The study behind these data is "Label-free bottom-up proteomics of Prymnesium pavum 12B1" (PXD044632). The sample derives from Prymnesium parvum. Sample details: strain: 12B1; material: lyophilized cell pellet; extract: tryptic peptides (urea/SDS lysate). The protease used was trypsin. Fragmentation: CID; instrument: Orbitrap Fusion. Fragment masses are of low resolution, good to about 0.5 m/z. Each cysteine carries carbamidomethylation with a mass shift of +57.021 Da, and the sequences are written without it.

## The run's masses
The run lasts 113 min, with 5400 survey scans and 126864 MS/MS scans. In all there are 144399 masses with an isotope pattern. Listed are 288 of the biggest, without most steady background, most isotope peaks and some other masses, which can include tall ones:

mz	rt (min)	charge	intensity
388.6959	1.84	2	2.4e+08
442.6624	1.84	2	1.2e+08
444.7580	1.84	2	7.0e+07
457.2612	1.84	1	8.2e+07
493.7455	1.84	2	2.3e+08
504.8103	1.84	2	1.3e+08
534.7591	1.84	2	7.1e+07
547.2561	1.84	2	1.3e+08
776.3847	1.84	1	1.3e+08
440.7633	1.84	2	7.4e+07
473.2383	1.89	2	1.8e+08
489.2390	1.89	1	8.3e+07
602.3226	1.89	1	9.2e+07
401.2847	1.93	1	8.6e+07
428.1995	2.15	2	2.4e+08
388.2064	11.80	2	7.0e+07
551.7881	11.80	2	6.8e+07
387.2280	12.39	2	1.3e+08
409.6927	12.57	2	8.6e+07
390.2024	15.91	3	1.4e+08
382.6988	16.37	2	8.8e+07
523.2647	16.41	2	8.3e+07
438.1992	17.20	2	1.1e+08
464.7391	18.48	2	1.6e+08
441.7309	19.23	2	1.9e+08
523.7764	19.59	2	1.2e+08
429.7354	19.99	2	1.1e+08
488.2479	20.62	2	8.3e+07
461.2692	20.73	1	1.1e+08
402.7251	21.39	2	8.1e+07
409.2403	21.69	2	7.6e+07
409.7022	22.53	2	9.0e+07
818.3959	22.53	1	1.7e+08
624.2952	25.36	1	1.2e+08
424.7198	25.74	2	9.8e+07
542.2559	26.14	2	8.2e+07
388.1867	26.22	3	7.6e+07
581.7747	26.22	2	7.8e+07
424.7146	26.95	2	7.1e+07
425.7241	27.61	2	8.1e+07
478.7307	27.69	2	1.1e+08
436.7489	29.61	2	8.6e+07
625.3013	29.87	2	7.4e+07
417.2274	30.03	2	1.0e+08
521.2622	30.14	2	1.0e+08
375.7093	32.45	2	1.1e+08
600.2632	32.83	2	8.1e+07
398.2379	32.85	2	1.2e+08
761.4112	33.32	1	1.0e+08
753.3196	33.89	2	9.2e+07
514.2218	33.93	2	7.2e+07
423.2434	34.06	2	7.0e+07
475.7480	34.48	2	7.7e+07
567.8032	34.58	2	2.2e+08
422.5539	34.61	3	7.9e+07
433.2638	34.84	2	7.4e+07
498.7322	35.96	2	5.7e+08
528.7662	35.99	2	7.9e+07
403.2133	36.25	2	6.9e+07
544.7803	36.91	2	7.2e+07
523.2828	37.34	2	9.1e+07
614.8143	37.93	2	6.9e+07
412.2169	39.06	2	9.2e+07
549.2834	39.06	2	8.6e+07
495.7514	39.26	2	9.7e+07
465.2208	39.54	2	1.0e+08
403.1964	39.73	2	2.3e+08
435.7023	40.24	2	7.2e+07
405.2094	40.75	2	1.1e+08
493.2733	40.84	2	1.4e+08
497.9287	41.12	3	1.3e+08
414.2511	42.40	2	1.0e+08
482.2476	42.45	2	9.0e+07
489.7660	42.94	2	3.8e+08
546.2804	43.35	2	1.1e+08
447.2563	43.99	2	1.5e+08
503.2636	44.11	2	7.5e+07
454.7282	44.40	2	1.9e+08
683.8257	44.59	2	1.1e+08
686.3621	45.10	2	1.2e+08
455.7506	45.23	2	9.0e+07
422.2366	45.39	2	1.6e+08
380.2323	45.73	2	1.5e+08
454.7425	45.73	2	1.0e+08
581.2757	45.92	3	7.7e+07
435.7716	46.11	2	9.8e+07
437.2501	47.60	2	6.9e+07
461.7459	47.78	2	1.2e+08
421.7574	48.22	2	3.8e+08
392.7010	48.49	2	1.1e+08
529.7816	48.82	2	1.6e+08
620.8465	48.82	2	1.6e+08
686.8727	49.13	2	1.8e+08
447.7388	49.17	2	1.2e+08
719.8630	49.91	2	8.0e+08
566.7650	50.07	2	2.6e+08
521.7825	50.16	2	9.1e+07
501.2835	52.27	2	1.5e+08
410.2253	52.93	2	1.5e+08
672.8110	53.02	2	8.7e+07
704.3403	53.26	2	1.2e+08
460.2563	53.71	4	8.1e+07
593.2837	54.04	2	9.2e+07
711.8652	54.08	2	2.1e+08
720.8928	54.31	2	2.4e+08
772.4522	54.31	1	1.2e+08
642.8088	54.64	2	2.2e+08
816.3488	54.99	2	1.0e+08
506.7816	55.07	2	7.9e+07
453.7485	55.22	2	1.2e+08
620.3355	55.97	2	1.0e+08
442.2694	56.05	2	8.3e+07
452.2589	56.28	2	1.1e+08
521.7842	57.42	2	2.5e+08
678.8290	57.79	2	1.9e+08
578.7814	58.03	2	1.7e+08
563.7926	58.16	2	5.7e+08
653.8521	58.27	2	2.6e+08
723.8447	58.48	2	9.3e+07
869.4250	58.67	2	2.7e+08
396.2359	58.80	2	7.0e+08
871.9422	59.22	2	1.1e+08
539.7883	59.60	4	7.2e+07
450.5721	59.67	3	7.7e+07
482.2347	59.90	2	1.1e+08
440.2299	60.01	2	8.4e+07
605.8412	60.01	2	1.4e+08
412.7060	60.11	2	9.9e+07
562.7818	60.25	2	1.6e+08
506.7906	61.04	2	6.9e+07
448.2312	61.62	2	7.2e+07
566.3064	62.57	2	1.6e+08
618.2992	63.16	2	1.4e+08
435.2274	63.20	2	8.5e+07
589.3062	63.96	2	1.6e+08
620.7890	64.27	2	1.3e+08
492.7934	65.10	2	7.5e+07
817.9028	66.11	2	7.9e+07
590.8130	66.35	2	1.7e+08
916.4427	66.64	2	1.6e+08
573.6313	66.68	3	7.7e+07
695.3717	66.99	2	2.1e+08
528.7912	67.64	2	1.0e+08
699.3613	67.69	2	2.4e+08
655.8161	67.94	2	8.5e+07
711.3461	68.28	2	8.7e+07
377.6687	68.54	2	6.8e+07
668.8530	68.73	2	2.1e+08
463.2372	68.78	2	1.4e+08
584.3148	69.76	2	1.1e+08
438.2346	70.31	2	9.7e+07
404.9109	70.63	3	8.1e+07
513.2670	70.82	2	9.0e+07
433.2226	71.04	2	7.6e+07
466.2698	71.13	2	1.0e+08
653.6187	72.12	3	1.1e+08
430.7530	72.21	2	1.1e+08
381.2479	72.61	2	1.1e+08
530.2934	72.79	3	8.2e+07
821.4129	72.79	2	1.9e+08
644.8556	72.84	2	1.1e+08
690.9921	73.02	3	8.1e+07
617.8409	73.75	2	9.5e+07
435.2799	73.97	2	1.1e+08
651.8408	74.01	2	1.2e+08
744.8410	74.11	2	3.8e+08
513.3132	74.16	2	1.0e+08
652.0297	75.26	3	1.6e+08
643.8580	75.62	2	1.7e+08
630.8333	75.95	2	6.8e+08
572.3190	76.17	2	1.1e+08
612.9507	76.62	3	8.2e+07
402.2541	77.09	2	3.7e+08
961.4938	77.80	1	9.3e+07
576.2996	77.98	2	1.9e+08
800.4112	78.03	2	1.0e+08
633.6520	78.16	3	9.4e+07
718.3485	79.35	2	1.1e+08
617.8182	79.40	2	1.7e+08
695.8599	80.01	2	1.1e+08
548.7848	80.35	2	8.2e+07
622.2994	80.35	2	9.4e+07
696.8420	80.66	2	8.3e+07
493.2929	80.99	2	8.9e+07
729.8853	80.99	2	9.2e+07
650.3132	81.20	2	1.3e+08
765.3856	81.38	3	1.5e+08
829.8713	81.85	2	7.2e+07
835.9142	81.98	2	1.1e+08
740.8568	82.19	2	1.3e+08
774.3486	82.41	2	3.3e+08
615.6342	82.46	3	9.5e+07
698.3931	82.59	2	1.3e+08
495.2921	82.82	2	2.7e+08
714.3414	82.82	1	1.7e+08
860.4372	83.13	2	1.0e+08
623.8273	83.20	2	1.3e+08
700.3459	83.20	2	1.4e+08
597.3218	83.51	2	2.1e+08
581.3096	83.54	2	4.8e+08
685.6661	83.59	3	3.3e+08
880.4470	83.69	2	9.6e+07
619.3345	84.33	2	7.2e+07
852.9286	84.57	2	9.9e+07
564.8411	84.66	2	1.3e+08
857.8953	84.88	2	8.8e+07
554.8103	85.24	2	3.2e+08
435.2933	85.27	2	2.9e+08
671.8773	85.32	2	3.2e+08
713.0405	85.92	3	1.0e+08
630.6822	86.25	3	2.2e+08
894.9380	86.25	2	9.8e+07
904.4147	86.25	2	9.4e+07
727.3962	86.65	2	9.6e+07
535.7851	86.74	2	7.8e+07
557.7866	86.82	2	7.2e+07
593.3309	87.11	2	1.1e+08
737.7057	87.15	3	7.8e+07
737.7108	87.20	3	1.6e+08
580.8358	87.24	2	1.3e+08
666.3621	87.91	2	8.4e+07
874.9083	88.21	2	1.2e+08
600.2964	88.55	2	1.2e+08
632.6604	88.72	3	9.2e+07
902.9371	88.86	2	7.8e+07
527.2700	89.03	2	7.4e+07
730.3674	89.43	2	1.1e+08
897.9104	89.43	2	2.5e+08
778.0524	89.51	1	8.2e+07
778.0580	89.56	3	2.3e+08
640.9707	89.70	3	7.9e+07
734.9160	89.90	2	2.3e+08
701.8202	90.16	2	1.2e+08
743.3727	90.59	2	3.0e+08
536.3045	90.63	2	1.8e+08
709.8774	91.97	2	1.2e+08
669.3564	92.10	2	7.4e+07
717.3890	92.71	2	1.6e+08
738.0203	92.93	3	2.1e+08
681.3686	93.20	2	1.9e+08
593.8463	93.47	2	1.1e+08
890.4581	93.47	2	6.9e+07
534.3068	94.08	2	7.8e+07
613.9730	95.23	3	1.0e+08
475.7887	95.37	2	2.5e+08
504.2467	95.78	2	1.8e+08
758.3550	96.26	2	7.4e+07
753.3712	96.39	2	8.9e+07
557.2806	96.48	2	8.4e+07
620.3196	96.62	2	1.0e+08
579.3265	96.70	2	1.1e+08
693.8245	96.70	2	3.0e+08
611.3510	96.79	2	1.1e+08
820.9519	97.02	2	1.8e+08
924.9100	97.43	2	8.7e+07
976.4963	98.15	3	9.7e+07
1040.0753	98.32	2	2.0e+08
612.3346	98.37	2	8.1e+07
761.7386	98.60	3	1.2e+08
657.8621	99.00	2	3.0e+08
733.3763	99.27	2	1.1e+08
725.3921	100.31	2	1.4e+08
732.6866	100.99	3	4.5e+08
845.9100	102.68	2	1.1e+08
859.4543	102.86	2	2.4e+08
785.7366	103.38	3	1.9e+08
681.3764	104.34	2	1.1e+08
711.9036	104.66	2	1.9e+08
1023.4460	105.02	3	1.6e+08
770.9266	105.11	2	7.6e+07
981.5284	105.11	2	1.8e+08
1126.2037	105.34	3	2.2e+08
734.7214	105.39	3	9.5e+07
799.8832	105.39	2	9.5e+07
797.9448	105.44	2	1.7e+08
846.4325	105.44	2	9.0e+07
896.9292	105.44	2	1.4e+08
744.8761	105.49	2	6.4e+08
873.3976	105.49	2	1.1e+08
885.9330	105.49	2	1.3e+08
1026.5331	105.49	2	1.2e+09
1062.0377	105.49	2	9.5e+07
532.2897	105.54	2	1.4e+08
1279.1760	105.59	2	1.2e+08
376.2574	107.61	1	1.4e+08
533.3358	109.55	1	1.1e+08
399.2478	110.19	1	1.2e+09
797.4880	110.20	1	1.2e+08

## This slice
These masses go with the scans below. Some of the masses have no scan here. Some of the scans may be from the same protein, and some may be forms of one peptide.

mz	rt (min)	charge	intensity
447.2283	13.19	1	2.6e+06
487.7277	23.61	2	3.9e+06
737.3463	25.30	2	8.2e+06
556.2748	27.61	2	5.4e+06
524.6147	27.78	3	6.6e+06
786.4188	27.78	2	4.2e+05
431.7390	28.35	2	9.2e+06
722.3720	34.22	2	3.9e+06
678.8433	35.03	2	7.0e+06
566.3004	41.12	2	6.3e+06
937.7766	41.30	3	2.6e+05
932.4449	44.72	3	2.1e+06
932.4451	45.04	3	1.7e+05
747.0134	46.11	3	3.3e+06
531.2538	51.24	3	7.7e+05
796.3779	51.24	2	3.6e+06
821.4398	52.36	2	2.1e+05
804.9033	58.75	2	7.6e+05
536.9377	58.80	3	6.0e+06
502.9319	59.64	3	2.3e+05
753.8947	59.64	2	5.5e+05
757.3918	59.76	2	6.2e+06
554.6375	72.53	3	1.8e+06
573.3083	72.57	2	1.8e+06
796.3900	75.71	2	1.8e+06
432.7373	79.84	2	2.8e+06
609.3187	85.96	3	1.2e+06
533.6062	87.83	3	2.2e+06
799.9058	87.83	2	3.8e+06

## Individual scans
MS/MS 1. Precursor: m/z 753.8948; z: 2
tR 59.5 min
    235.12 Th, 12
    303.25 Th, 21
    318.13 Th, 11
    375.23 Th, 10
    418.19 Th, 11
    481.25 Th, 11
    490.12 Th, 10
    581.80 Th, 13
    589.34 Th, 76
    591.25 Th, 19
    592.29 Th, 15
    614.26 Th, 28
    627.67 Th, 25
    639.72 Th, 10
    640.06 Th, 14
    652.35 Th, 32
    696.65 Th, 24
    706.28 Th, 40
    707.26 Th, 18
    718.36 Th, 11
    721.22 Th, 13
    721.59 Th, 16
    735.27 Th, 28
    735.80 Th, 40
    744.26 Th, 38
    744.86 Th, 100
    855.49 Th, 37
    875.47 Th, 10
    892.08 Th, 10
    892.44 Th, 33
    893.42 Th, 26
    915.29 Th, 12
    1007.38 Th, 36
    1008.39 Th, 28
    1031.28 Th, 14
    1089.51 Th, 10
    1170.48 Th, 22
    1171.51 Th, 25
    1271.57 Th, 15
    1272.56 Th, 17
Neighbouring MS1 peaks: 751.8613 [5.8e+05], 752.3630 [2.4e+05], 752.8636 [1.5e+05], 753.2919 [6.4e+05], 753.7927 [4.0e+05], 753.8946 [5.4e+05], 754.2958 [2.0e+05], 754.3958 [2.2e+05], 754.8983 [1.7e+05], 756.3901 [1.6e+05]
Possible peptides:
  IDTPPQPQVIDQR (prob. 0.90)
Fragment ions:
- y2, 303.25
- y3, 418.19
- y10^2, 589.34
- y11^2, 640.06
- b6, 652.35
- p-18^2, 744.86
- y7, 855.49
- b10, 1089.51

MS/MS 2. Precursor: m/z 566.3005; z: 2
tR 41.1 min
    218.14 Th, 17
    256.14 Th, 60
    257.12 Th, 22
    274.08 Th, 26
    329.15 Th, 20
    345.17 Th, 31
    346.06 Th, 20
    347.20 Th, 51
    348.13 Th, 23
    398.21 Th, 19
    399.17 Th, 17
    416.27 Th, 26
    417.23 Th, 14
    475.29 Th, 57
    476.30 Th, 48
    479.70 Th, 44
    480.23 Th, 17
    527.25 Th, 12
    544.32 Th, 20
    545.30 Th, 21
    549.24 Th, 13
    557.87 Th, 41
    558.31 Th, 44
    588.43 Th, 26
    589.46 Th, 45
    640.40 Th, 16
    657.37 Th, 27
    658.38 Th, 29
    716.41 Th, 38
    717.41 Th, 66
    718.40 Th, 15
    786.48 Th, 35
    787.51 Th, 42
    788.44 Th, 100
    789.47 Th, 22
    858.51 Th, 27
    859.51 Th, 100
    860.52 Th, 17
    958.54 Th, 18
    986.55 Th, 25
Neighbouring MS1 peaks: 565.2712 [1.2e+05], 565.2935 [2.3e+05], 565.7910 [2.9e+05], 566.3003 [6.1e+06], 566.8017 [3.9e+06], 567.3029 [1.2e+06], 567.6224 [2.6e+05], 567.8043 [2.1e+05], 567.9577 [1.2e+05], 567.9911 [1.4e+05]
Possible peptides:
  SSVAAQLQEAK (prob. 0.99)
Fragment ions:
- y2, 218.14
- b3-18, 256.14
- b3, 274.08
- y3-18, 329.15
- b4, 345.17
- y3, 347.20
- b5-18, 398.21
- b5, 416.27
- y4, 475.29
- y9^2, 479.70
- b6-17, 527.25
- b6, 544.32
- y5, 588.43
- b7-17, 640.40
- b7, 657.37
- y6, 716.41
- y7, 787.51
- y8, 858.51

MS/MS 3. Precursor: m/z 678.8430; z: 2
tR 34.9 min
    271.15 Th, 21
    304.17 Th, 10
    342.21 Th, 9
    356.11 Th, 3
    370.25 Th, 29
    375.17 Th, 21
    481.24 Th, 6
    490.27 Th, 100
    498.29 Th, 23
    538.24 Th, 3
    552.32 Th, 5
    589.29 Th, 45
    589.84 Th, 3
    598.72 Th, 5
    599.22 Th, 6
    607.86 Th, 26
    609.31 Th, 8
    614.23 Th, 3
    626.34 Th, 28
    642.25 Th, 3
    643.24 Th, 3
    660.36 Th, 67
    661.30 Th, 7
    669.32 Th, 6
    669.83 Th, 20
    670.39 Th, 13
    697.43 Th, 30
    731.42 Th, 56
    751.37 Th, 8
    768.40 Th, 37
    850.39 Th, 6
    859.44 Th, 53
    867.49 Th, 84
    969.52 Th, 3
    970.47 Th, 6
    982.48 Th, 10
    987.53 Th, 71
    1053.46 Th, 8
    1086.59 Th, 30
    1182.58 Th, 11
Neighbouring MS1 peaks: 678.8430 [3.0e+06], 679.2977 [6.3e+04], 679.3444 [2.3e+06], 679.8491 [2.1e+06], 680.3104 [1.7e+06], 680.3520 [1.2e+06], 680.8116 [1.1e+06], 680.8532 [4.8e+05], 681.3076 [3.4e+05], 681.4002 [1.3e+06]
Possible peptides:
  AAQVQQAAVDAER (prob. 0.99)
Fragment ions:
- b3, 271.15
- y2, 304.17
- a4, 342.21
- b4, 370.25
- y3, 375.17
- b5-17, 481.24
- y4, 490.27
- b5, 498.29
- y5, 589.29
- y11-18^2, 598.72
- y11^2, 607.86
- b6-17, 609.31
- b6, 626.34
- y6-18, 642.25
- y6, 660.36
- y6 13C, 661.30
- p-18^2, 669.83
- b7, 697.43
- y7, 731.42
- b8-17, 751.37
- b8, 768.40
- b9-17, 850.39
- y8, 859.44
- b9, 867.49
- y9-18, 969.52
- y9-17, 970.47
- b10, 982.48
- y9, 987.53
- b11, 1053.46
- y10, 1086.59
- b12, 1182.58

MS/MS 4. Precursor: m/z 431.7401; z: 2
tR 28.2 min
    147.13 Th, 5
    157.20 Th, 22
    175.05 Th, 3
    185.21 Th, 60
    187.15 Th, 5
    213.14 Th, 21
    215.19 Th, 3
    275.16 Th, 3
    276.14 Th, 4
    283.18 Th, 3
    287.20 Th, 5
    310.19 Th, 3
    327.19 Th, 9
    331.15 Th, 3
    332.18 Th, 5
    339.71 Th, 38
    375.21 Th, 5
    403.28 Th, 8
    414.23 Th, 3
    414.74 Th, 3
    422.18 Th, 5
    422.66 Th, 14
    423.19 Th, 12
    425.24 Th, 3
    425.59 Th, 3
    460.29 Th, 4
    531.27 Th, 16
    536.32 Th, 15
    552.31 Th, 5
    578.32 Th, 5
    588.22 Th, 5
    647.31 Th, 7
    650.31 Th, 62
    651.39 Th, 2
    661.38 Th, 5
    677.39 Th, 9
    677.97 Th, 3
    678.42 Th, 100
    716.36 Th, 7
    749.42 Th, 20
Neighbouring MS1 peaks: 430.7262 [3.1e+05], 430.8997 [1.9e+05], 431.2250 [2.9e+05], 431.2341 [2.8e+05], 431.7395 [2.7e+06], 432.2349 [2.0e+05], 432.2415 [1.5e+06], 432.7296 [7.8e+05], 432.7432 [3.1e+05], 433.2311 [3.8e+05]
Possible peptides:
  LAFQQQK (prob. 0.99)
Fragment ions:
- y1, 147.13
- a2, 157.20
- b2, 185.21
- y2, 275.16
- b3, 332.18
- y5^2, 339.71
- y6^2, 375.21
- y3, 403.28
- p-18^2, 422.66
- b4, 460.29
- y4, 531.27
- b5, 588.22
- y5-17, 661.38
- y5, 678.42
- b6, 716.36
- y6, 749.42

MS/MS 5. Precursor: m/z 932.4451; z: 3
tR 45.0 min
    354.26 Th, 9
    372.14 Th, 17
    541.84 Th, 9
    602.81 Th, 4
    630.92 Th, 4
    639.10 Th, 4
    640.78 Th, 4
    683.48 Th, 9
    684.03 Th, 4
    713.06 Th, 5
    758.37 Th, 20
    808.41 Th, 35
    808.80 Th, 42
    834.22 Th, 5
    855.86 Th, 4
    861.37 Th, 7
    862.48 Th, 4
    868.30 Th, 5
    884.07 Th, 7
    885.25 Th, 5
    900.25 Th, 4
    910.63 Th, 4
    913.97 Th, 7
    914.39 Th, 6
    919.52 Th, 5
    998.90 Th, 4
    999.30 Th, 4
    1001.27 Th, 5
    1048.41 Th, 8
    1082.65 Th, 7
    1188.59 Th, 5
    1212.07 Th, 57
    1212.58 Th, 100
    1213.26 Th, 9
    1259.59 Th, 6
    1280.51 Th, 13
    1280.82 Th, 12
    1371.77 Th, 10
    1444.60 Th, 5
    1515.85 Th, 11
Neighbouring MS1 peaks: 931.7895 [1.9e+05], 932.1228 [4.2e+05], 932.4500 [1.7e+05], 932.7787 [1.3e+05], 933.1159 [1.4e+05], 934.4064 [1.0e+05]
Possible peptides:
  SSYSAASHQTPAAGQAPTPSSQPTAPAAR (prob. 0.90)
Fragment ions:
- y11^2, 541.84
- y7, 683.48
- b16^2, 758.37
- b9, 919.52
- y11, 1082.65
- b12, 1188.59
- b13, 1259.59
- y13, 1280.51
- b15, 1444.60
- b16, 1515.85

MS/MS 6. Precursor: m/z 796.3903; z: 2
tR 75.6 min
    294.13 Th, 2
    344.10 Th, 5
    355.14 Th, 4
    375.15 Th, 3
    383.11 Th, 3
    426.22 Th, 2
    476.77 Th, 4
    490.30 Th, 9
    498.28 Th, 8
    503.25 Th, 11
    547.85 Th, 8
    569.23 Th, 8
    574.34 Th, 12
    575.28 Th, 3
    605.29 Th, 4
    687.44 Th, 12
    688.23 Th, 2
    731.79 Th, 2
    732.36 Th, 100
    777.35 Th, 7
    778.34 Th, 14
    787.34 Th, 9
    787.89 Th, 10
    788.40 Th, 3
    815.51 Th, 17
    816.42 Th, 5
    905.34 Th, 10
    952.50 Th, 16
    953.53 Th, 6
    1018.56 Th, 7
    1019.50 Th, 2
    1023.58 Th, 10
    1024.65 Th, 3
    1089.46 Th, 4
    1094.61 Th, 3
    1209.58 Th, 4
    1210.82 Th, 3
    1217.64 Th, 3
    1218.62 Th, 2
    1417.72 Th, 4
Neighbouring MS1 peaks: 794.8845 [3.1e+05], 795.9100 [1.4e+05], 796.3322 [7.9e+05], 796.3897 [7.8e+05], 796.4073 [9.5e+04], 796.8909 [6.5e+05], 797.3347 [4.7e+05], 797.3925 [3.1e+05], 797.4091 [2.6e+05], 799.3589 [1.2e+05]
Possible peptides:
  [Gln->pyro-Glu]-QTAVDAAHQLAQAER (prob. 0.99)
Fragment ions:
- a4, 355.14
- y3, 375.15
- b4, 383.11
- y8^2, 476.77
- b5, 498.28
- y4, 503.25
- y10^2, 547.85
- b6, 569.23
- y5, 574.34
- y5 13C, 575.28
- y11^2, 605.29
- y6, 687.44
- y14-18^2, 732.36
- b8, 777.35
- p-18^2, 787.34
- y7, 815.51
- y7 13C, 816.42
- b9, 905.34
- y8, 952.50
- y8 13C, 953.53
- b10, 1018.56
- b10 13C, 1019.50
- y9, 1023.58
- y9 13C, 1024.65
- b11, 1089.46
- y10, 1094.61
- y11, 1209.58
- b12, 1217.64
- b12 13C, 1218.62
- b14, 1417.72

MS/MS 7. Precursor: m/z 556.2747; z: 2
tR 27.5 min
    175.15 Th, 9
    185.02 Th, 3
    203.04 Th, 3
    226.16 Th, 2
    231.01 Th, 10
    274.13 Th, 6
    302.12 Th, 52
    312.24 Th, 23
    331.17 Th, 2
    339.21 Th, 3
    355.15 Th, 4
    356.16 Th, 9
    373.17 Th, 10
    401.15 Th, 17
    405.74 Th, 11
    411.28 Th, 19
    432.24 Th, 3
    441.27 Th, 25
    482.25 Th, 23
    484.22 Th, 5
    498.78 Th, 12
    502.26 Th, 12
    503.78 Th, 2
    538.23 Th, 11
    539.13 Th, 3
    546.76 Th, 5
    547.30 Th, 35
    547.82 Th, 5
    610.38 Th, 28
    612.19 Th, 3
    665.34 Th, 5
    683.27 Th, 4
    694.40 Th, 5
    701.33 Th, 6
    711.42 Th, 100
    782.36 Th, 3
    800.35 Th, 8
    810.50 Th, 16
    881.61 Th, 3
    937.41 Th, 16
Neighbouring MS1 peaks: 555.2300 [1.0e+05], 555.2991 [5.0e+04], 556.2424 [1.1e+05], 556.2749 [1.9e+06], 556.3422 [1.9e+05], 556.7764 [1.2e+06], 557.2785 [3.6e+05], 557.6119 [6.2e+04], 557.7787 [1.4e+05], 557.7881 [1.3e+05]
Possible peptides:
  DDAVTQAVHR (prob. 0.99)
Fragment ions:
- y1, 175.15
- a2, 203.04
- b2, 231.01
- a3, 274.13
- b3, 302.12
- y2, 312.24
- y6^2, 356.16
- a4, 373.17
- b4, 401.15
- y7^2, 405.74
- y3, 411.28
- y8-18^2, 432.24
- y8^2, 441.27
- y4, 482.25
- b5-18, 484.22
- y9^2, 498.78
- b5, 502.26
- p-18^2, 547.30
- y5, 610.38
- b6-18, 612.19
- b7-18, 683.27
- y6-17, 694.40
- b7, 701.33
- y6, 711.42
- b8-18, 782.36
- b8, 800.35
- y7, 810.50
- y8, 881.61
- b9, 937.41

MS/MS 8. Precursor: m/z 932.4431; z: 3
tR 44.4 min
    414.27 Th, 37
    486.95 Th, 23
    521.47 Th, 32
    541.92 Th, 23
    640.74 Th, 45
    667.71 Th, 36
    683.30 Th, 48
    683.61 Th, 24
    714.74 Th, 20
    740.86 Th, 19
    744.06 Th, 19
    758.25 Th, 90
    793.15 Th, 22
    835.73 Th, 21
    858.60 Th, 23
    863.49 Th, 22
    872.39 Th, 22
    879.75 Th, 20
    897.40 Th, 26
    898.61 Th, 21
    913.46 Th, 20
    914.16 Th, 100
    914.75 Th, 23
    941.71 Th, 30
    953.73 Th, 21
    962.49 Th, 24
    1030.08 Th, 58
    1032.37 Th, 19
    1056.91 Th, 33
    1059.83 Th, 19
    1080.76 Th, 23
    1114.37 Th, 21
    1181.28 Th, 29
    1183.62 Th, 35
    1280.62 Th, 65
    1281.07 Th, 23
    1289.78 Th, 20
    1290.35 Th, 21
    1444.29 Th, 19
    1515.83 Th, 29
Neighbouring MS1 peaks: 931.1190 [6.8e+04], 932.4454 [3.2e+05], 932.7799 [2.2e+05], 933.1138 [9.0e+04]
Same precursor as scan 5. The peaks in common include that scan's b16, b16^2, y7, y11^2 and y13.
Possible peptides:
  SSYSAASHQTPAAGQAPTPSSQPTAPAAR (prob. 0.90)
Fragment ions:
- y4, 414.27
- y11^2, 541.92
- y13^2, 640.74
- y7, 683.30
- y22^3 or b15-17^2, 714.74
- y15^2, 740.86
- y23^3, 744.06
- b16^2, 758.25
- b22^2, 1056.91
- y12, 1183.62
- y13, 1280.62
- b16, 1515.83

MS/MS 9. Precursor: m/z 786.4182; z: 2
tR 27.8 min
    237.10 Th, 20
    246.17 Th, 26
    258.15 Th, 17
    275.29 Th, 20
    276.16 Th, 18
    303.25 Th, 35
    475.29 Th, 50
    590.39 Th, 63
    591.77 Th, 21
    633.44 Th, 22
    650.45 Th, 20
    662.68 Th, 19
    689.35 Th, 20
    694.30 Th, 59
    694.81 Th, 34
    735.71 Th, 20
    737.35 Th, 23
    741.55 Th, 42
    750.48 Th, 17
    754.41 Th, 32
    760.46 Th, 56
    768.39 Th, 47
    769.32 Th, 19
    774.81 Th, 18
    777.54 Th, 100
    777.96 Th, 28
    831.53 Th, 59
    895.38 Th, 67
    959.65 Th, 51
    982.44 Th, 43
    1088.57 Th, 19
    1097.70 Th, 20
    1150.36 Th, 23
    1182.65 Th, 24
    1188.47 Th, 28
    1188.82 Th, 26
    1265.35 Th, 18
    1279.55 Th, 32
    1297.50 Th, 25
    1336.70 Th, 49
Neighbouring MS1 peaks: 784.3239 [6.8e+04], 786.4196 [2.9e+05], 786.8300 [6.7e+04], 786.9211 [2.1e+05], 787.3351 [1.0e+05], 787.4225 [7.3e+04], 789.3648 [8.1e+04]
Possible peptides:
  LAAQTQQAAVDAEKK (prob. 0.99)
Fragment ions:
- y2-17, 258.15
- y2, 275.29
- y4, 475.29
- y5, 590.39
- y6, 689.35
- y13^2, 694.30
- b7, 741.55
- y7, 760.46
- p-18^2, 777.54
- y8, 831.53
- y9, 959.65
- b10, 982.44
- b11, 1097.70
- y11, 1188.47
- b13, 1297.50

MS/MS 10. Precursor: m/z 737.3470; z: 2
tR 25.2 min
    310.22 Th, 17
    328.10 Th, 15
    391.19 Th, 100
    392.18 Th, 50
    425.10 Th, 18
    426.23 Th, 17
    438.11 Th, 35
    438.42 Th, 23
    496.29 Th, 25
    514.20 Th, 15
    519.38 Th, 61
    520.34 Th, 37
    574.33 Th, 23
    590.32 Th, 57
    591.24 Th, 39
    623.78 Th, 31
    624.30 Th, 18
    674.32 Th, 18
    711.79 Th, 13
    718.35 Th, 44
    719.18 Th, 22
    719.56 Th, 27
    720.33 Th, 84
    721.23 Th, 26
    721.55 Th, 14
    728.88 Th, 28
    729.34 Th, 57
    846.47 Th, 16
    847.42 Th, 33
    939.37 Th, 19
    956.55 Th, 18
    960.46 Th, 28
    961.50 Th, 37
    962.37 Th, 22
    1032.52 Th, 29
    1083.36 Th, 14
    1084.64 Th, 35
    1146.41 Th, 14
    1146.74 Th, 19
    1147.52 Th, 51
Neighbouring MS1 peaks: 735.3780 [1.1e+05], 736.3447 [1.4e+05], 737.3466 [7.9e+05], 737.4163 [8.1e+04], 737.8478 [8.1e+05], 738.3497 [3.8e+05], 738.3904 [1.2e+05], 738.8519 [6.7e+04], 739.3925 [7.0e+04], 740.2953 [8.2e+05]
Possible peptides:
  EVVDANQQAQSER (prob. 0.99)
Fragment ions:
- b3-18, 310.22
- b3, 328.10
- y3, 391.19
- b4-18, 425.10
- b5-18, 496.29
- b5, 514.20
- y4, 519.38
- y5, 590.32
- y11^2, 623.78
- y6, 718.35
- y6 13C, 719.18
- p-17^2, 729.34
- y7, 846.47
- y8, 960.46
- y10, 1146.41

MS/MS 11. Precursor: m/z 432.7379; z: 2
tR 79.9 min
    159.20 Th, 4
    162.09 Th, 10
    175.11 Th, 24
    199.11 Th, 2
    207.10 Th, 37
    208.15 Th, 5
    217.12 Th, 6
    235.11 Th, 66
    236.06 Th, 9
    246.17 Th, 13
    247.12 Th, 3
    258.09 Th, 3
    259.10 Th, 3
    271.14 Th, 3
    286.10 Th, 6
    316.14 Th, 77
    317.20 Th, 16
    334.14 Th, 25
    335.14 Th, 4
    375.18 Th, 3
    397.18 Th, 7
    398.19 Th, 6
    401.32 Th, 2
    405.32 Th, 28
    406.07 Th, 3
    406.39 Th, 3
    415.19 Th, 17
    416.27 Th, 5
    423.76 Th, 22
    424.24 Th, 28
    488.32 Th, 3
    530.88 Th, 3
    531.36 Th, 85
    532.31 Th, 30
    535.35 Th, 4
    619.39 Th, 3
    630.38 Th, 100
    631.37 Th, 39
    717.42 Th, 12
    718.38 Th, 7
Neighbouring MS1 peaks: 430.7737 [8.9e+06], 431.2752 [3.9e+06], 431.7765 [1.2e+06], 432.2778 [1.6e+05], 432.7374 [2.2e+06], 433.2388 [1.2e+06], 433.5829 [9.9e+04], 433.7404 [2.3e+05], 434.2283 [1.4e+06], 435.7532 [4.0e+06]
Possible peptides:
  FSVVWAR (prob. 0.75)
Fragment ions:
- immonium W, 159.20
- y1, 175.11
- a2, 207.10
- b2-18, 217.12
- b2, 235.11
- y2, 246.17
- b3-18, 316.14
- b3, 334.14
- y3-17 or b4-18, 415.19
- p-18^2, 423.76
- y4, 531.36
- y4 13C, 532.31
- b5, 619.39
- y5, 630.38
- y5 13C, 631.37
- y6, 717.42
- y6 13C, 718.38

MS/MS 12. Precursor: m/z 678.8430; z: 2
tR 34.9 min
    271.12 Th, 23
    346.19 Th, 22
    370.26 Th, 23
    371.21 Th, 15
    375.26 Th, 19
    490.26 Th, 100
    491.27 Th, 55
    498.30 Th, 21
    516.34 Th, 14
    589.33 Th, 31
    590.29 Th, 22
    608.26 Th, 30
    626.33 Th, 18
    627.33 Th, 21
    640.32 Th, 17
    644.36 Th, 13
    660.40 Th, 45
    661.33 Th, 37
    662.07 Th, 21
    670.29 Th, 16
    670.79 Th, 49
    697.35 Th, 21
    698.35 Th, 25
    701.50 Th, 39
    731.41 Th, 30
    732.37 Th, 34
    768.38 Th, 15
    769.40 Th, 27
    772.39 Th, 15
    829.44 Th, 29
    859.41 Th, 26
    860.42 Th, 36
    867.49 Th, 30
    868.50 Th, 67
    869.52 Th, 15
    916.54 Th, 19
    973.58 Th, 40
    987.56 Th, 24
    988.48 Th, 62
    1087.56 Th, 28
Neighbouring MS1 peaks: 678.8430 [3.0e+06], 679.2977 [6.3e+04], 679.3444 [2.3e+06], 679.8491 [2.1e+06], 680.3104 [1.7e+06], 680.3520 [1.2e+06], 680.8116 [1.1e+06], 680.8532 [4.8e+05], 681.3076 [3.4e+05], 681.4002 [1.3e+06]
Same precursor as scan 3 and at about the same time. Recurring here: that scan's b9, y3, y4, y5, y6, y7, y8 and y9.
Possible peptides:
  AAQVQQAAVDAER (prob. 0.99)
Fragment ions:
- b3, 271.12
- b4, 370.26
- y3, 375.26
- y4, 490.26
- b5, 498.30
- y5, 589.33
- b6-18 or y11^2, 608.26
- b6, 626.33
- y6, 660.40
- p-17^2, 670.79
- b7, 697.35
- y7, 731.41
- b8, 768.38
- y8, 859.41
- b9, 867.49
- y9, 987.56

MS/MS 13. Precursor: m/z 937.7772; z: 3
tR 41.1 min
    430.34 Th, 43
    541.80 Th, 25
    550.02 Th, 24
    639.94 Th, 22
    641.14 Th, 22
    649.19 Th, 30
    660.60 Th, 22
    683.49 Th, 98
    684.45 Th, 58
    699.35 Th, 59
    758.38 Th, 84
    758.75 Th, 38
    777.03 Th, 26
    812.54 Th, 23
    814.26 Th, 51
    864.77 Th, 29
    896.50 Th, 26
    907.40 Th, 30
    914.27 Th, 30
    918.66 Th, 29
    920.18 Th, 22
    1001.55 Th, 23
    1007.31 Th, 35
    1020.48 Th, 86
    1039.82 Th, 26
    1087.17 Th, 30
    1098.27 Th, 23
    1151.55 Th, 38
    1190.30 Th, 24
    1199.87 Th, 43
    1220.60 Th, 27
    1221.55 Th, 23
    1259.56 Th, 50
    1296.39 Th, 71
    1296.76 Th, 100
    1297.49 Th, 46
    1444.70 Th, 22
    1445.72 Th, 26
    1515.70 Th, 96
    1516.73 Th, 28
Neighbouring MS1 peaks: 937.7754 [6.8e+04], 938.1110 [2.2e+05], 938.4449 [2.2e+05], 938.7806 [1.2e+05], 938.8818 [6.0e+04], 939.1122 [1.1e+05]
Possible peptides:
  SSYSAASHQTPAAGQAPTPSSQPTAP[Oxidation]AAR (prob. 0.35)
Fragment ions:
- y4, 430.34
- y11^2, 550.02
- y13^2, 649.19
- y7, 699.35
- b16^2, 758.38
- y16^2, 777.03
- y17^2, 812.54
- y19^2 or y9-18, 896.50
- y9, 914.27
- y10, 1001.55
- b10, 1020.48
- y11, 1098.27
- y12, 1199.87
- b13, 1259.56
- y13, 1296.76
- b15, 1444.70
- b16, 1515.70
- b16 13C, 1516.73

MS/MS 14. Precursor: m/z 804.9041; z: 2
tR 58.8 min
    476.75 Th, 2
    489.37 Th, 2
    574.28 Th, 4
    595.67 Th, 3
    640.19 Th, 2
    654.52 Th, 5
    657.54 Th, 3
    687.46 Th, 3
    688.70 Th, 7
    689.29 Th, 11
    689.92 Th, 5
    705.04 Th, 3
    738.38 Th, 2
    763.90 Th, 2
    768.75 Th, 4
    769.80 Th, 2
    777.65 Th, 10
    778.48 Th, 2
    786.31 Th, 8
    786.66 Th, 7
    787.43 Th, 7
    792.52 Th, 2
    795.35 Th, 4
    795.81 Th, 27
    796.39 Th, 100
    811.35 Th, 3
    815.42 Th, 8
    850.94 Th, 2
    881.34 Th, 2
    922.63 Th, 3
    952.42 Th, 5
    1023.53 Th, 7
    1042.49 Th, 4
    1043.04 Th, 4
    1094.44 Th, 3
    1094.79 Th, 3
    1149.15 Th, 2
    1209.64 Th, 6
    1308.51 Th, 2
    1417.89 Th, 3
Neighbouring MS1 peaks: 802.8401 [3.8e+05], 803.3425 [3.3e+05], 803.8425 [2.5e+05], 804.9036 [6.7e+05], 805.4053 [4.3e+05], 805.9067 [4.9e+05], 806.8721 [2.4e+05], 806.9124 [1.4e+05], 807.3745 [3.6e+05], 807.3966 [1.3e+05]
Compared with scan 6, this peptide measures about 17.03 Da heavier. Shared peaks include that scan's y5, y6, y7, y8, y8^2, y9, y10 and y11. Shifted by that mass: scan 6's b9 to 922.63.
Possible peptides:
  QTAVDAAHQLAQAER (prob. 0.99)
Fragment ions:
- y8^2, 476.75
- y5, 574.28
- b7-17, 640.19
- y6, 687.46
- p-18^2, 795.81
- y7, 815.42
- b9, 922.63
- y8, 952.42
- y9, 1023.53
- y10, 1094.44
- y11, 1209.64

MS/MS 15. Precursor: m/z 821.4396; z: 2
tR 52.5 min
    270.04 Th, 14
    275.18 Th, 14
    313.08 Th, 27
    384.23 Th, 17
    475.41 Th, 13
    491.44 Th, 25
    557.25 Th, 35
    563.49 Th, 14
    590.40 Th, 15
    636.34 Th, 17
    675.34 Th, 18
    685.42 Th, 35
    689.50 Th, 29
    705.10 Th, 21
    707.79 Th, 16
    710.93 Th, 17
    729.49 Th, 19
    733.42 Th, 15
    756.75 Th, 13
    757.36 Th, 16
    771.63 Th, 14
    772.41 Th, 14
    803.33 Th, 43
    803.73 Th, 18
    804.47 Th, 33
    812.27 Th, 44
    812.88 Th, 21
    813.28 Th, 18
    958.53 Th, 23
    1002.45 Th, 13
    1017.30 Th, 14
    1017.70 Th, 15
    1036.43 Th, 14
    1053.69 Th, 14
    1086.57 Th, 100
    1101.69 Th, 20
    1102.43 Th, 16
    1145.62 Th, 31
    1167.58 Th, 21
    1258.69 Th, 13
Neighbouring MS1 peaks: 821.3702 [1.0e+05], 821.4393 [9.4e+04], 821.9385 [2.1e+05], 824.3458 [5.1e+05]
Possible peptides:
  LAAQIQQEAVDAEKK (prob. 0.99)
Fragment ions:
- y2, 275.18
- b4, 384.23
- y4, 475.41
- y5, 590.40
- y6, 689.50
- y13^2, 729.49
- p-18^2, 812.27
- y9, 1017.70
- y10, 1145.62
- b11, 1167.58
- y11, 1258.69

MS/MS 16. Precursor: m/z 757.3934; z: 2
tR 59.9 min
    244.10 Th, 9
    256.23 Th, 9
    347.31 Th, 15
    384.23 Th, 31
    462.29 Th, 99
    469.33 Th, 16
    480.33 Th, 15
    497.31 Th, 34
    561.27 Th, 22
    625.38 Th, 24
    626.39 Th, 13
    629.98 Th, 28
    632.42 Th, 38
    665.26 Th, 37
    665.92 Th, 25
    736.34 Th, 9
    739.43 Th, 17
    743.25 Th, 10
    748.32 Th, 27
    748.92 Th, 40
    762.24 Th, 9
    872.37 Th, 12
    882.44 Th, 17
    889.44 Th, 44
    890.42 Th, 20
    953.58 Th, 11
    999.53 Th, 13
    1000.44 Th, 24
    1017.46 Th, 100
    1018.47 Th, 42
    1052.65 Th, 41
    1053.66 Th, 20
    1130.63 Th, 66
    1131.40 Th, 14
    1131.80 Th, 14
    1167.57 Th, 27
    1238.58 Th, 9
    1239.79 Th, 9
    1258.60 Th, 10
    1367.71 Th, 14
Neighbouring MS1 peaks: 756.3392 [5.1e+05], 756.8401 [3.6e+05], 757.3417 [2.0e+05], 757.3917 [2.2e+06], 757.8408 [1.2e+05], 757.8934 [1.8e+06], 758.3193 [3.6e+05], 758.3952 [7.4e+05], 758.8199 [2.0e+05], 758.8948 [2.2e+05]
Relative to scan 15, the neutral mass is about 128.09 Da lighter. Recurring here: scan 15's b4 and b11. Shifted by that mass: scan 15's y4 to 347.31 (y3 here), y5 to 462.29 (y4 here), y6 to 561.27 (y5 here), y9 to 889.44 (y8 here), y10 to 1017.46 (y9 here).
Possible peptides:
  LAAQIQQEAVDAEK (prob. 0.99)
Fragment ions:
- b3, 256.23
- y3, 347.31
- b4, 384.23
- y4, 462.29
- a5, 469.33
- b5-17, 480.33
- b5, 497.31
- y5, 561.27
- b6, 625.38
- b6 13C, 626.39
- y11^2, 629.98
- y6, 632.42
- y12^2, 665.26
- b7-17, 736.34
- p-18^2, 748.32
- y8-17, 872.37
- b8, 882.44
- y8, 889.44
- y8 13C, 890.42
- b9, 953.58
- y9-18, 999.53
- y9-17, 1000.44
- y9, 1017.46
- y9 13C, 1018.47
- b10, 1052.65
- b10 13C, 1053.66
- y10, 1130.63
- b11, 1167.57
- b12, 1238.58
- y11, 1258.60
- b13, 1367.71

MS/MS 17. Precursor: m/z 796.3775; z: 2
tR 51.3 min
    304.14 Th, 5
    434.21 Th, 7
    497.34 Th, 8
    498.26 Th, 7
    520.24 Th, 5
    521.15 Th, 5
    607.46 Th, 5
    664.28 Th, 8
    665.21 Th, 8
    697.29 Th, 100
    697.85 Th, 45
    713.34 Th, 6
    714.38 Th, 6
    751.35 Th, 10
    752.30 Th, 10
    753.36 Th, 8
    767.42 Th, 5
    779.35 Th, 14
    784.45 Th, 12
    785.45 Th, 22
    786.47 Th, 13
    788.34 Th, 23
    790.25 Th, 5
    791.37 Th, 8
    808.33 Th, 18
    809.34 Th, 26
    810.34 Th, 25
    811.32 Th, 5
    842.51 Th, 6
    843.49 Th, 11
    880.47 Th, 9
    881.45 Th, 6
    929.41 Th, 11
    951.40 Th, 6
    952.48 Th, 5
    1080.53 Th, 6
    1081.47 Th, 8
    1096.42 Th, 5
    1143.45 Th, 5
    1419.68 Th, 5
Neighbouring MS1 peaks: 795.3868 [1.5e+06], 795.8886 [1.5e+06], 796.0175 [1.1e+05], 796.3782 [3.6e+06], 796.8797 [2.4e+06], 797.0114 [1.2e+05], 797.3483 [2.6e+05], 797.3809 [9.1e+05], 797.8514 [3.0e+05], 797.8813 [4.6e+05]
Possible peptides:
  AVASALEAAGSGSSEER (prob. 0.90)
Fragment ions:
- y2, 304.14
- y4, 520.24
- y5, 607.46
- y6, 664.28
- b8, 713.34
- y7, 751.35
- b9-17, 767.42
- b9, 784.45
- p-17^2, 788.34
- y8-18, 790.25
- y8-17, 791.37
- y8, 808.33

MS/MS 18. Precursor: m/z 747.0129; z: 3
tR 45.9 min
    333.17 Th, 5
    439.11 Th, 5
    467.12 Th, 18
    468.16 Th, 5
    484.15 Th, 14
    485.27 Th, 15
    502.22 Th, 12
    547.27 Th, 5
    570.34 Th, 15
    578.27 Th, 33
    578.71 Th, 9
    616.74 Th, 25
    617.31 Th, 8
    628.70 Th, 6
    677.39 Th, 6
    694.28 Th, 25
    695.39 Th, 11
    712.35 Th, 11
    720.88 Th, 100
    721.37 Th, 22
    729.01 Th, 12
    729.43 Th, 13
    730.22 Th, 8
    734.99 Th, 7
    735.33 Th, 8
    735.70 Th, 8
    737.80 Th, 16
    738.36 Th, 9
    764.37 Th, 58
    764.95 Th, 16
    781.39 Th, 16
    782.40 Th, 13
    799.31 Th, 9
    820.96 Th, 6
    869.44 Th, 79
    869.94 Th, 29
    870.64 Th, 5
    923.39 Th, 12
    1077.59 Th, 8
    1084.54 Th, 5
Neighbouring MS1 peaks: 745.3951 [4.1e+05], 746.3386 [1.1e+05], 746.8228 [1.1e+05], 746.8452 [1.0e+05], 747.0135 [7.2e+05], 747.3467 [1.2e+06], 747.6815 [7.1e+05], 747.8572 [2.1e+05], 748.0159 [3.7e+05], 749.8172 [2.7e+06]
Possible peptides:
  ESGNNPISPSTPPEHASAYQR (prob. 0.90)
Fragment ions:
- b5-18, 484.15
- b5-17, 485.27
- b5, 502.22
- y10^2, 578.27
- y11^2, 628.70
- y6-18, 677.39
- b7-18, 694.28
- b7, 712.35
- y13^2, 720.88
- y14^2, 764.37
- b8-18, 781.39
- b8, 799.31
- y15^2, 820.96
- y16^2, 869.44
- b11, 1084.54

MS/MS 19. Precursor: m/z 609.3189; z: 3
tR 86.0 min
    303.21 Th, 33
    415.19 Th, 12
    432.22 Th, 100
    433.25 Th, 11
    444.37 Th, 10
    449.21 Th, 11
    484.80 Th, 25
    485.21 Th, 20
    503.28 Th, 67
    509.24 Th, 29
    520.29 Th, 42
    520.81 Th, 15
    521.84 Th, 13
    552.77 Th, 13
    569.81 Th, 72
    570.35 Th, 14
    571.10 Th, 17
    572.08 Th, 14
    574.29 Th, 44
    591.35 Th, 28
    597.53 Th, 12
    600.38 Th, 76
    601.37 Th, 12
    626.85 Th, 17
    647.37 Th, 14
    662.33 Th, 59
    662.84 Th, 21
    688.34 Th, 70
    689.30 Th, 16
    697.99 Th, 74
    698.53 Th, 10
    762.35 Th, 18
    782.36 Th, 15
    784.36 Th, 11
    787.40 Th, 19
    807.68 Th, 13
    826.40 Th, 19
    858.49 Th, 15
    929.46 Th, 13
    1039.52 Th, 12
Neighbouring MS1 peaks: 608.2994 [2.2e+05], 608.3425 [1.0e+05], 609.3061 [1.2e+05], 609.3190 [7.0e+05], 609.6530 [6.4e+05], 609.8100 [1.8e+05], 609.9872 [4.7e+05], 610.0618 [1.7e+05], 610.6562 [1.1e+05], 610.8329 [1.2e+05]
Possible peptides:
  ARADEQLLAAVNAAEQR (prob. 0.99)
Fragment ions:
- y2, 303.21
- y3-17, 415.19
- y3, 432.22
- y3 13C, 433.25
- b8^2, 449.21
- b9^2, 484.80
- y4, 503.28
- b10^2, 520.29
- b11^2, 569.81
- y5, 574.29
- b12^2, 626.85
- b13^2, 662.33
- y6, 688.34
- y6 13C, 689.30
- b14^2, 697.99
- b15^2, 762.35
- b7, 784.36
- y7, 787.40
- b16^2, 826.40
- y8, 858.49
- y9, 929.46
- b10, 1039.52

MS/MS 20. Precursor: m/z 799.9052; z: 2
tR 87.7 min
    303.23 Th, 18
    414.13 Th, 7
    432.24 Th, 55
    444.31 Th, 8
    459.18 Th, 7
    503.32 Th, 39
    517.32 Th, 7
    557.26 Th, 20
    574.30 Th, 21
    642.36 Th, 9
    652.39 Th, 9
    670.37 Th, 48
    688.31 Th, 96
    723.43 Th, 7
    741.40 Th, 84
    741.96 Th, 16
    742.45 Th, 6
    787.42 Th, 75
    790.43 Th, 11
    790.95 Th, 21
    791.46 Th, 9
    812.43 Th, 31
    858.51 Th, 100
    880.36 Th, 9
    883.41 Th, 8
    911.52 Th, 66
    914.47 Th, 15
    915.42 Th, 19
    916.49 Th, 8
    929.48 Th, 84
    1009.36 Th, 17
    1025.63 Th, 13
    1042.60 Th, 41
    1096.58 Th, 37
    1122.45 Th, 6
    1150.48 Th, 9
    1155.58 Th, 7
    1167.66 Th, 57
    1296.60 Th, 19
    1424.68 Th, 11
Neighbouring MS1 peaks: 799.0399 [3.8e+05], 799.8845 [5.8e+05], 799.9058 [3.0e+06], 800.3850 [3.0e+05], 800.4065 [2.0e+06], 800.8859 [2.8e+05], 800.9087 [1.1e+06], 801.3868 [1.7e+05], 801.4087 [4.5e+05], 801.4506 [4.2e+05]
Relative to scan 19, this peptide measures about 227.14 Da lighter. Shared peaks include that scan's y2, y3, y4, y5, y6, y7, y8 and y9. Shifted by that mass: that scan's b7 to 557.26 (b5 here), b10 to 812.43 (b8 here).
Possible peptides:
  ADEQLLAAVNAAEQR (prob. 0.99)
Fragment ions:
- y2, 303.23
- y3-18, 414.13
- y3, 432.24
- b4, 444.31
- y4, 503.32
- b5, 557.26
- y5, 574.30
- a6 or y12^2, 642.36
- b6-18, 652.39
- b6, 670.37
- y6, 688.31
- b7-18, 723.43
- b7, 741.40
- y7, 787.42
- p-18^2, 790.95
- b8, 812.43
- y8, 858.51
- b9, 911.52
- y9, 929.48
- b10, 1025.63
- y10, 1042.60
- b11, 1096.58
- y11, 1155.58
- b12, 1167.66
- b13, 1296.60
- b14, 1424.68

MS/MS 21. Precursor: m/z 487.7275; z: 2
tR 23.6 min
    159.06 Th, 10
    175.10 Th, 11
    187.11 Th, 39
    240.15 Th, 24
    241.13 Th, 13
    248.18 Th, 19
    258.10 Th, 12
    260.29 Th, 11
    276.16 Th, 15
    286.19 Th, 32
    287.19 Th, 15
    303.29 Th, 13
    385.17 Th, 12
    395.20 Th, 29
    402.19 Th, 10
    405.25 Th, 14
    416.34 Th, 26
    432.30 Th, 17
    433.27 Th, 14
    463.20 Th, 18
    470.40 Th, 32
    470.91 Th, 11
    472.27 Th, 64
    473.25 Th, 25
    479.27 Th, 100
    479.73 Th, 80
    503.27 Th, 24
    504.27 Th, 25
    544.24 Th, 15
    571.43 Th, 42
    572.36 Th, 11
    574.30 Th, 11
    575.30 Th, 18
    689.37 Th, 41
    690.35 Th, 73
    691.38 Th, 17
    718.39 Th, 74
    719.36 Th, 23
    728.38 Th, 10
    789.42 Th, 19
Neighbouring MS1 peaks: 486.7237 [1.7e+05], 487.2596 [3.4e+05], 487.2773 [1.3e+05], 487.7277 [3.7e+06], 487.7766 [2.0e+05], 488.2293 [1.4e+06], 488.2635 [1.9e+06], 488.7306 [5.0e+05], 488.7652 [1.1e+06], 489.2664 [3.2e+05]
Possible peptides:
  DAVDAAEQR (prob. 0.99)
Fragment ions:
- a2, 159.06
- y1, 175.10
- b2, 187.11
- a3, 258.10
- b3, 286.19
- y2, 303.29
- y3, 432.30
- b5, 472.27
- b5 13C, 473.25
- y4, 503.27
- y5, 574.30
- y6, 689.37

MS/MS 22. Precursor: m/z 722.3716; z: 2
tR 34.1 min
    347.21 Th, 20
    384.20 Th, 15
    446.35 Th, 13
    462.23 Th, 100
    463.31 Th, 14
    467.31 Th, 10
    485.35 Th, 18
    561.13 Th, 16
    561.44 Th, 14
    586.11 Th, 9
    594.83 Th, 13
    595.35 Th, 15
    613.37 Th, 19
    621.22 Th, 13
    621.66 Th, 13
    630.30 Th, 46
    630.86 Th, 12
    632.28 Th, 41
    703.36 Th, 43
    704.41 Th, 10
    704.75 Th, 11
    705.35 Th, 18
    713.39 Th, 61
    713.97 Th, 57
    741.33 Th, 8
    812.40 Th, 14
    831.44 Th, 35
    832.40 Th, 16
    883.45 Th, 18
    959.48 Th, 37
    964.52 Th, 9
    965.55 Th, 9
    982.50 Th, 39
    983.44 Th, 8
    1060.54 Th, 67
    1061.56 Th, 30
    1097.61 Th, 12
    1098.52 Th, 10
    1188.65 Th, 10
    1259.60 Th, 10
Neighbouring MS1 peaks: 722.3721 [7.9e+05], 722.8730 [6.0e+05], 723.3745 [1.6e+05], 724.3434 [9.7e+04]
Compared with scan 9, the neutral mass is about 128.09 Da lighter. Recurring here: scan 9's b7, b10 and b11. Shifted by that mass: that scan's y4 to 347.21 (y3 here), y5 to 462.23 (y4 here), y6 to 561.44 (y5 here), y7 to 632.28 (y6 here), y8 to 703.36 (y7 here).
Possible peptides:
  LAAQTQQAAVDAEK (prob. 0.99)
Fragment ions:
- y3, 347.21
- b4, 384.20
- y4, 462.23
- y4 13C, 463.31
- b5-18, 467.31
- b5, 485.35
- y5, 561.44
- y11^2, 594.83
- b6-18, 595.35
- b6, 613.37
- y12^2, 630.30
- y6, 632.28
- y7, 703.36
- y7 13C, 704.41
- p-18^2, 713.39
- b7, 741.33
- b8, 812.40
- y8, 831.44
- y8 13C, 832.40
- b9, 883.45
- y9, 959.48
- b10-18, 964.52
- b10, 982.50
- b10 13C, 983.44
- y10, 1060.54
- y10 13C, 1061.56
- b11, 1097.61
- b11 13C, 1098.52
- y11, 1188.65
- y12, 1259.60

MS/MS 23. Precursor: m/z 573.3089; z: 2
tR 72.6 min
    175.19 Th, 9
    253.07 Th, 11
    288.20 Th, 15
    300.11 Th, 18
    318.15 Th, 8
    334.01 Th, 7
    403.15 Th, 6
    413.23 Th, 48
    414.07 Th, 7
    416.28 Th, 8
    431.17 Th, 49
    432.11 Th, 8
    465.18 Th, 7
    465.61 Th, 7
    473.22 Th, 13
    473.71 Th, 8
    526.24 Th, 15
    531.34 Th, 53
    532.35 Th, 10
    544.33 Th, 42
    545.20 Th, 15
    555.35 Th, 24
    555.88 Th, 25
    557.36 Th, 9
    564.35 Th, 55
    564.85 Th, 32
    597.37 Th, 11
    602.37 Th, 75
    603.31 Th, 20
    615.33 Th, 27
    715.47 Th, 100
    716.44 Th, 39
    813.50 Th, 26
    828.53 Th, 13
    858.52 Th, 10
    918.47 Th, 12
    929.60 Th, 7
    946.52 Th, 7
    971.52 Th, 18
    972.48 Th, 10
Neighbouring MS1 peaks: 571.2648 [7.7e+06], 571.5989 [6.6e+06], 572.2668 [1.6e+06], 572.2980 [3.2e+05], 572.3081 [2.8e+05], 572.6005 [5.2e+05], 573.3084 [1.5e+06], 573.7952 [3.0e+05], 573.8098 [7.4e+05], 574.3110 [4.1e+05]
Possible peptides:
  DTTILADQLR (prob. 0.99)
Fragment ions:
- y1, 175.19
- y2, 288.20
- b3-18, 300.11
- b3, 318.15
- a4, 403.15
- b4-18, 413.23
- b4-18 13C, 414.07
- y3, 416.28
- b4, 431.17
- b4 13C, 432.11
- y8^2, 465.18
- b5-18, 526.24
- y4, 531.34
- y4 13C, 532.35
- b5, 544.33
- b5 13C, 545.20
- p-18^2, 564.35
- b6-18, 597.37
- y5, 602.37
- y5 13C, 603.31
- b6, 615.33
- y6, 715.47
- y6 13C, 716.44
- y7, 828.53
- b8, 858.52
- y8, 929.60
- b9, 971.52
- b9 13C, 972.48

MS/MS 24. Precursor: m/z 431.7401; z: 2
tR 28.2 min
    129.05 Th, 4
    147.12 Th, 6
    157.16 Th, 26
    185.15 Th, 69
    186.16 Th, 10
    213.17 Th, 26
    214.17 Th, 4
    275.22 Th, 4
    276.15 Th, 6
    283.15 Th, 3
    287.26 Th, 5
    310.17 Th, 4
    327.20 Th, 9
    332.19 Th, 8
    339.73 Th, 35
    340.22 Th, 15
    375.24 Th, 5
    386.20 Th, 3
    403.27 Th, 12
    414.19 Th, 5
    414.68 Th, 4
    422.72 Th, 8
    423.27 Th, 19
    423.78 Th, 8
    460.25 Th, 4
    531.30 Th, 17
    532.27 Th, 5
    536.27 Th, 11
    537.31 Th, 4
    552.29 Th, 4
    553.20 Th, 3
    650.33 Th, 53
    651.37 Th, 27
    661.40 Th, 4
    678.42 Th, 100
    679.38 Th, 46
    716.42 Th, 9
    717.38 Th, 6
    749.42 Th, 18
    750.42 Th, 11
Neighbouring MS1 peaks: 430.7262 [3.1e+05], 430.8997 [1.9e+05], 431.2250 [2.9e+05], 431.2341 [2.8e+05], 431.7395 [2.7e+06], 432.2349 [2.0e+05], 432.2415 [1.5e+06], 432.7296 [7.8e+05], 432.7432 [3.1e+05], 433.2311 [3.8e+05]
Same precursor as scan 4 and at about the same time. Recurring here: that scan's y1, y2, y3, y4, y5, y5^2, y6 and y6^2.
Possible peptides:
  LAFQQQK (prob. 0.99)
Fragment ions:
- y1-18, 129.05
- y1, 147.12
- a2, 157.16
- b2, 185.15
- y2, 275.22
- b3, 332.19
- y5^2, 339.73
- y6^2, 375.24
- y3-17, 386.20
- y3, 403.27
- p-18^2, 422.72
- b4, 460.25
- y4, 531.30
- y4 13C, 532.27
- y5-17, 661.40
- y5, 678.42
- y5 13C, 679.38
- b6, 716.42
- y6, 749.42

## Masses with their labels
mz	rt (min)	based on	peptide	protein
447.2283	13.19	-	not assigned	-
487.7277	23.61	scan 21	DAVDAAEQR	Uncharacterized protein (A0AB34IVK8)
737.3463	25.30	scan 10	EVVDANQQAQSER	Uncharacterized protein (A0AB34IVK8)
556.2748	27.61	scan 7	DDAVTQAVHR	Uncharacterized protein (A0AB34IVK8)
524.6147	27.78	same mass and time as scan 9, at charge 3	LAAQTQQAAVDAEKK	Uncharacterized protein (A0AB34IVK8)
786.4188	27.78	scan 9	LAAQTQQAAVDAEKK	Uncharacterized protein (A0AB34IVK8)
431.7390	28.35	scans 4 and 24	LAFQQQK	Uncharacterized protein (A0AB34IVK8)
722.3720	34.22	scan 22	LAAQTQQAAVDAEK	Uncharacterized protein (A0AB34IVK8)
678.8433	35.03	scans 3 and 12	AAQVQQAAVDAER	Uncharacterized protein (A0AB34IVK8)
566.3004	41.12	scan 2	SSVAAQLQEAK	Uncharacterized protein (A0AB34IVK8)
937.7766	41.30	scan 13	SSYSAASHQTPAAGQAPTPSSQPTAP[Oxidation]AAR (only a guess)	Uncharacterized protein (A0AB34IVK8), if the peptide is right
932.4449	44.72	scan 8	SSYSAASHQTPAAGQAPTPSSQPTAPAAR	Uncharacterized protein (A0AB34IVK8)
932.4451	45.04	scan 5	SSYSAASHQTPAAGQAPTPSSQPTAPAAR	Uncharacterized protein (A0AB34IVK8)
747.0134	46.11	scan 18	ESGNNPISPSTPPEHASAYQR	Uncharacterized protein (A0AB34IVK8)
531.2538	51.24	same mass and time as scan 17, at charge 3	AVASALEAAGSGSSEER	Uncharacterized protein (A0AB34IVK8)
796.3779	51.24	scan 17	AVASALEAAGSGSSEER	Uncharacterized protein (A0AB34IVK8)
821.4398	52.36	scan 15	LAAQIQQEAVDAEKK	Uncharacterized protein (A0AB34IVK8)
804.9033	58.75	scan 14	QTAVDAAHQLAQAER	Uncharacterized protein (A0AB34IVK8)
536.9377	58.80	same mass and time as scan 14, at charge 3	QTAVDAAHQLAQAER	Uncharacterized protein (A0AB34IVK8)
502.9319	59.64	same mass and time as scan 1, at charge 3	IDTPPQPQVIDQR	Uncharacterized protein (A0AB34IVK8)
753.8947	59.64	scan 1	IDTPPQPQVIDQR	Uncharacterized protein (A0AB34IVK8)
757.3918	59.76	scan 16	LAAQIQQEAVDAEK	Uncharacterized protein (A0AB34IVK8)
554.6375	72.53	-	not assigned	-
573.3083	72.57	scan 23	DTTILADQLR	Uncharacterized protein (A0AB34IVK8)
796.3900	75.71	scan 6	[Gln->pyro-Glu]-QTAVDAAHQLAQAER	Uncharacterized protein (A0AB34IVK8)
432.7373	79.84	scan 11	FSVVWAR (uncertain)	Uncharacterized protein (A0AB34IVK8), if the peptide is right
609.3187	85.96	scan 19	ARADEQLLAAVNAAEQR	Uncharacterized protein (A0AB34IVK8)
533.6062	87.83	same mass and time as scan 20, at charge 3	ADEQLLAAVNAAEQR	Uncharacterized protein (A0AB34IVK8)
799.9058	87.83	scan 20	ADEQLLAAVNAAEQR	Uncharacterized protein (A0AB34IVK8)

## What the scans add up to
- Scans 1, 2, 3, 4, 5, 6, 7, 8, 9, 10, 12, 14, 15, 16, 17, 18, 19, 20, 21, 22, 23 and 24: 18 peptides of Uncharacterized protein (AB1Y20_007492, A0AB34IVK8). These scans cover residues 209-231, 247-259, 339-351, 356-372, 383-398, 457-466, 521-537, 575-589, 621-635, 647-661, 725-735 and 823-872 of its 916 residues. Scans 11 and 13 may belong here too.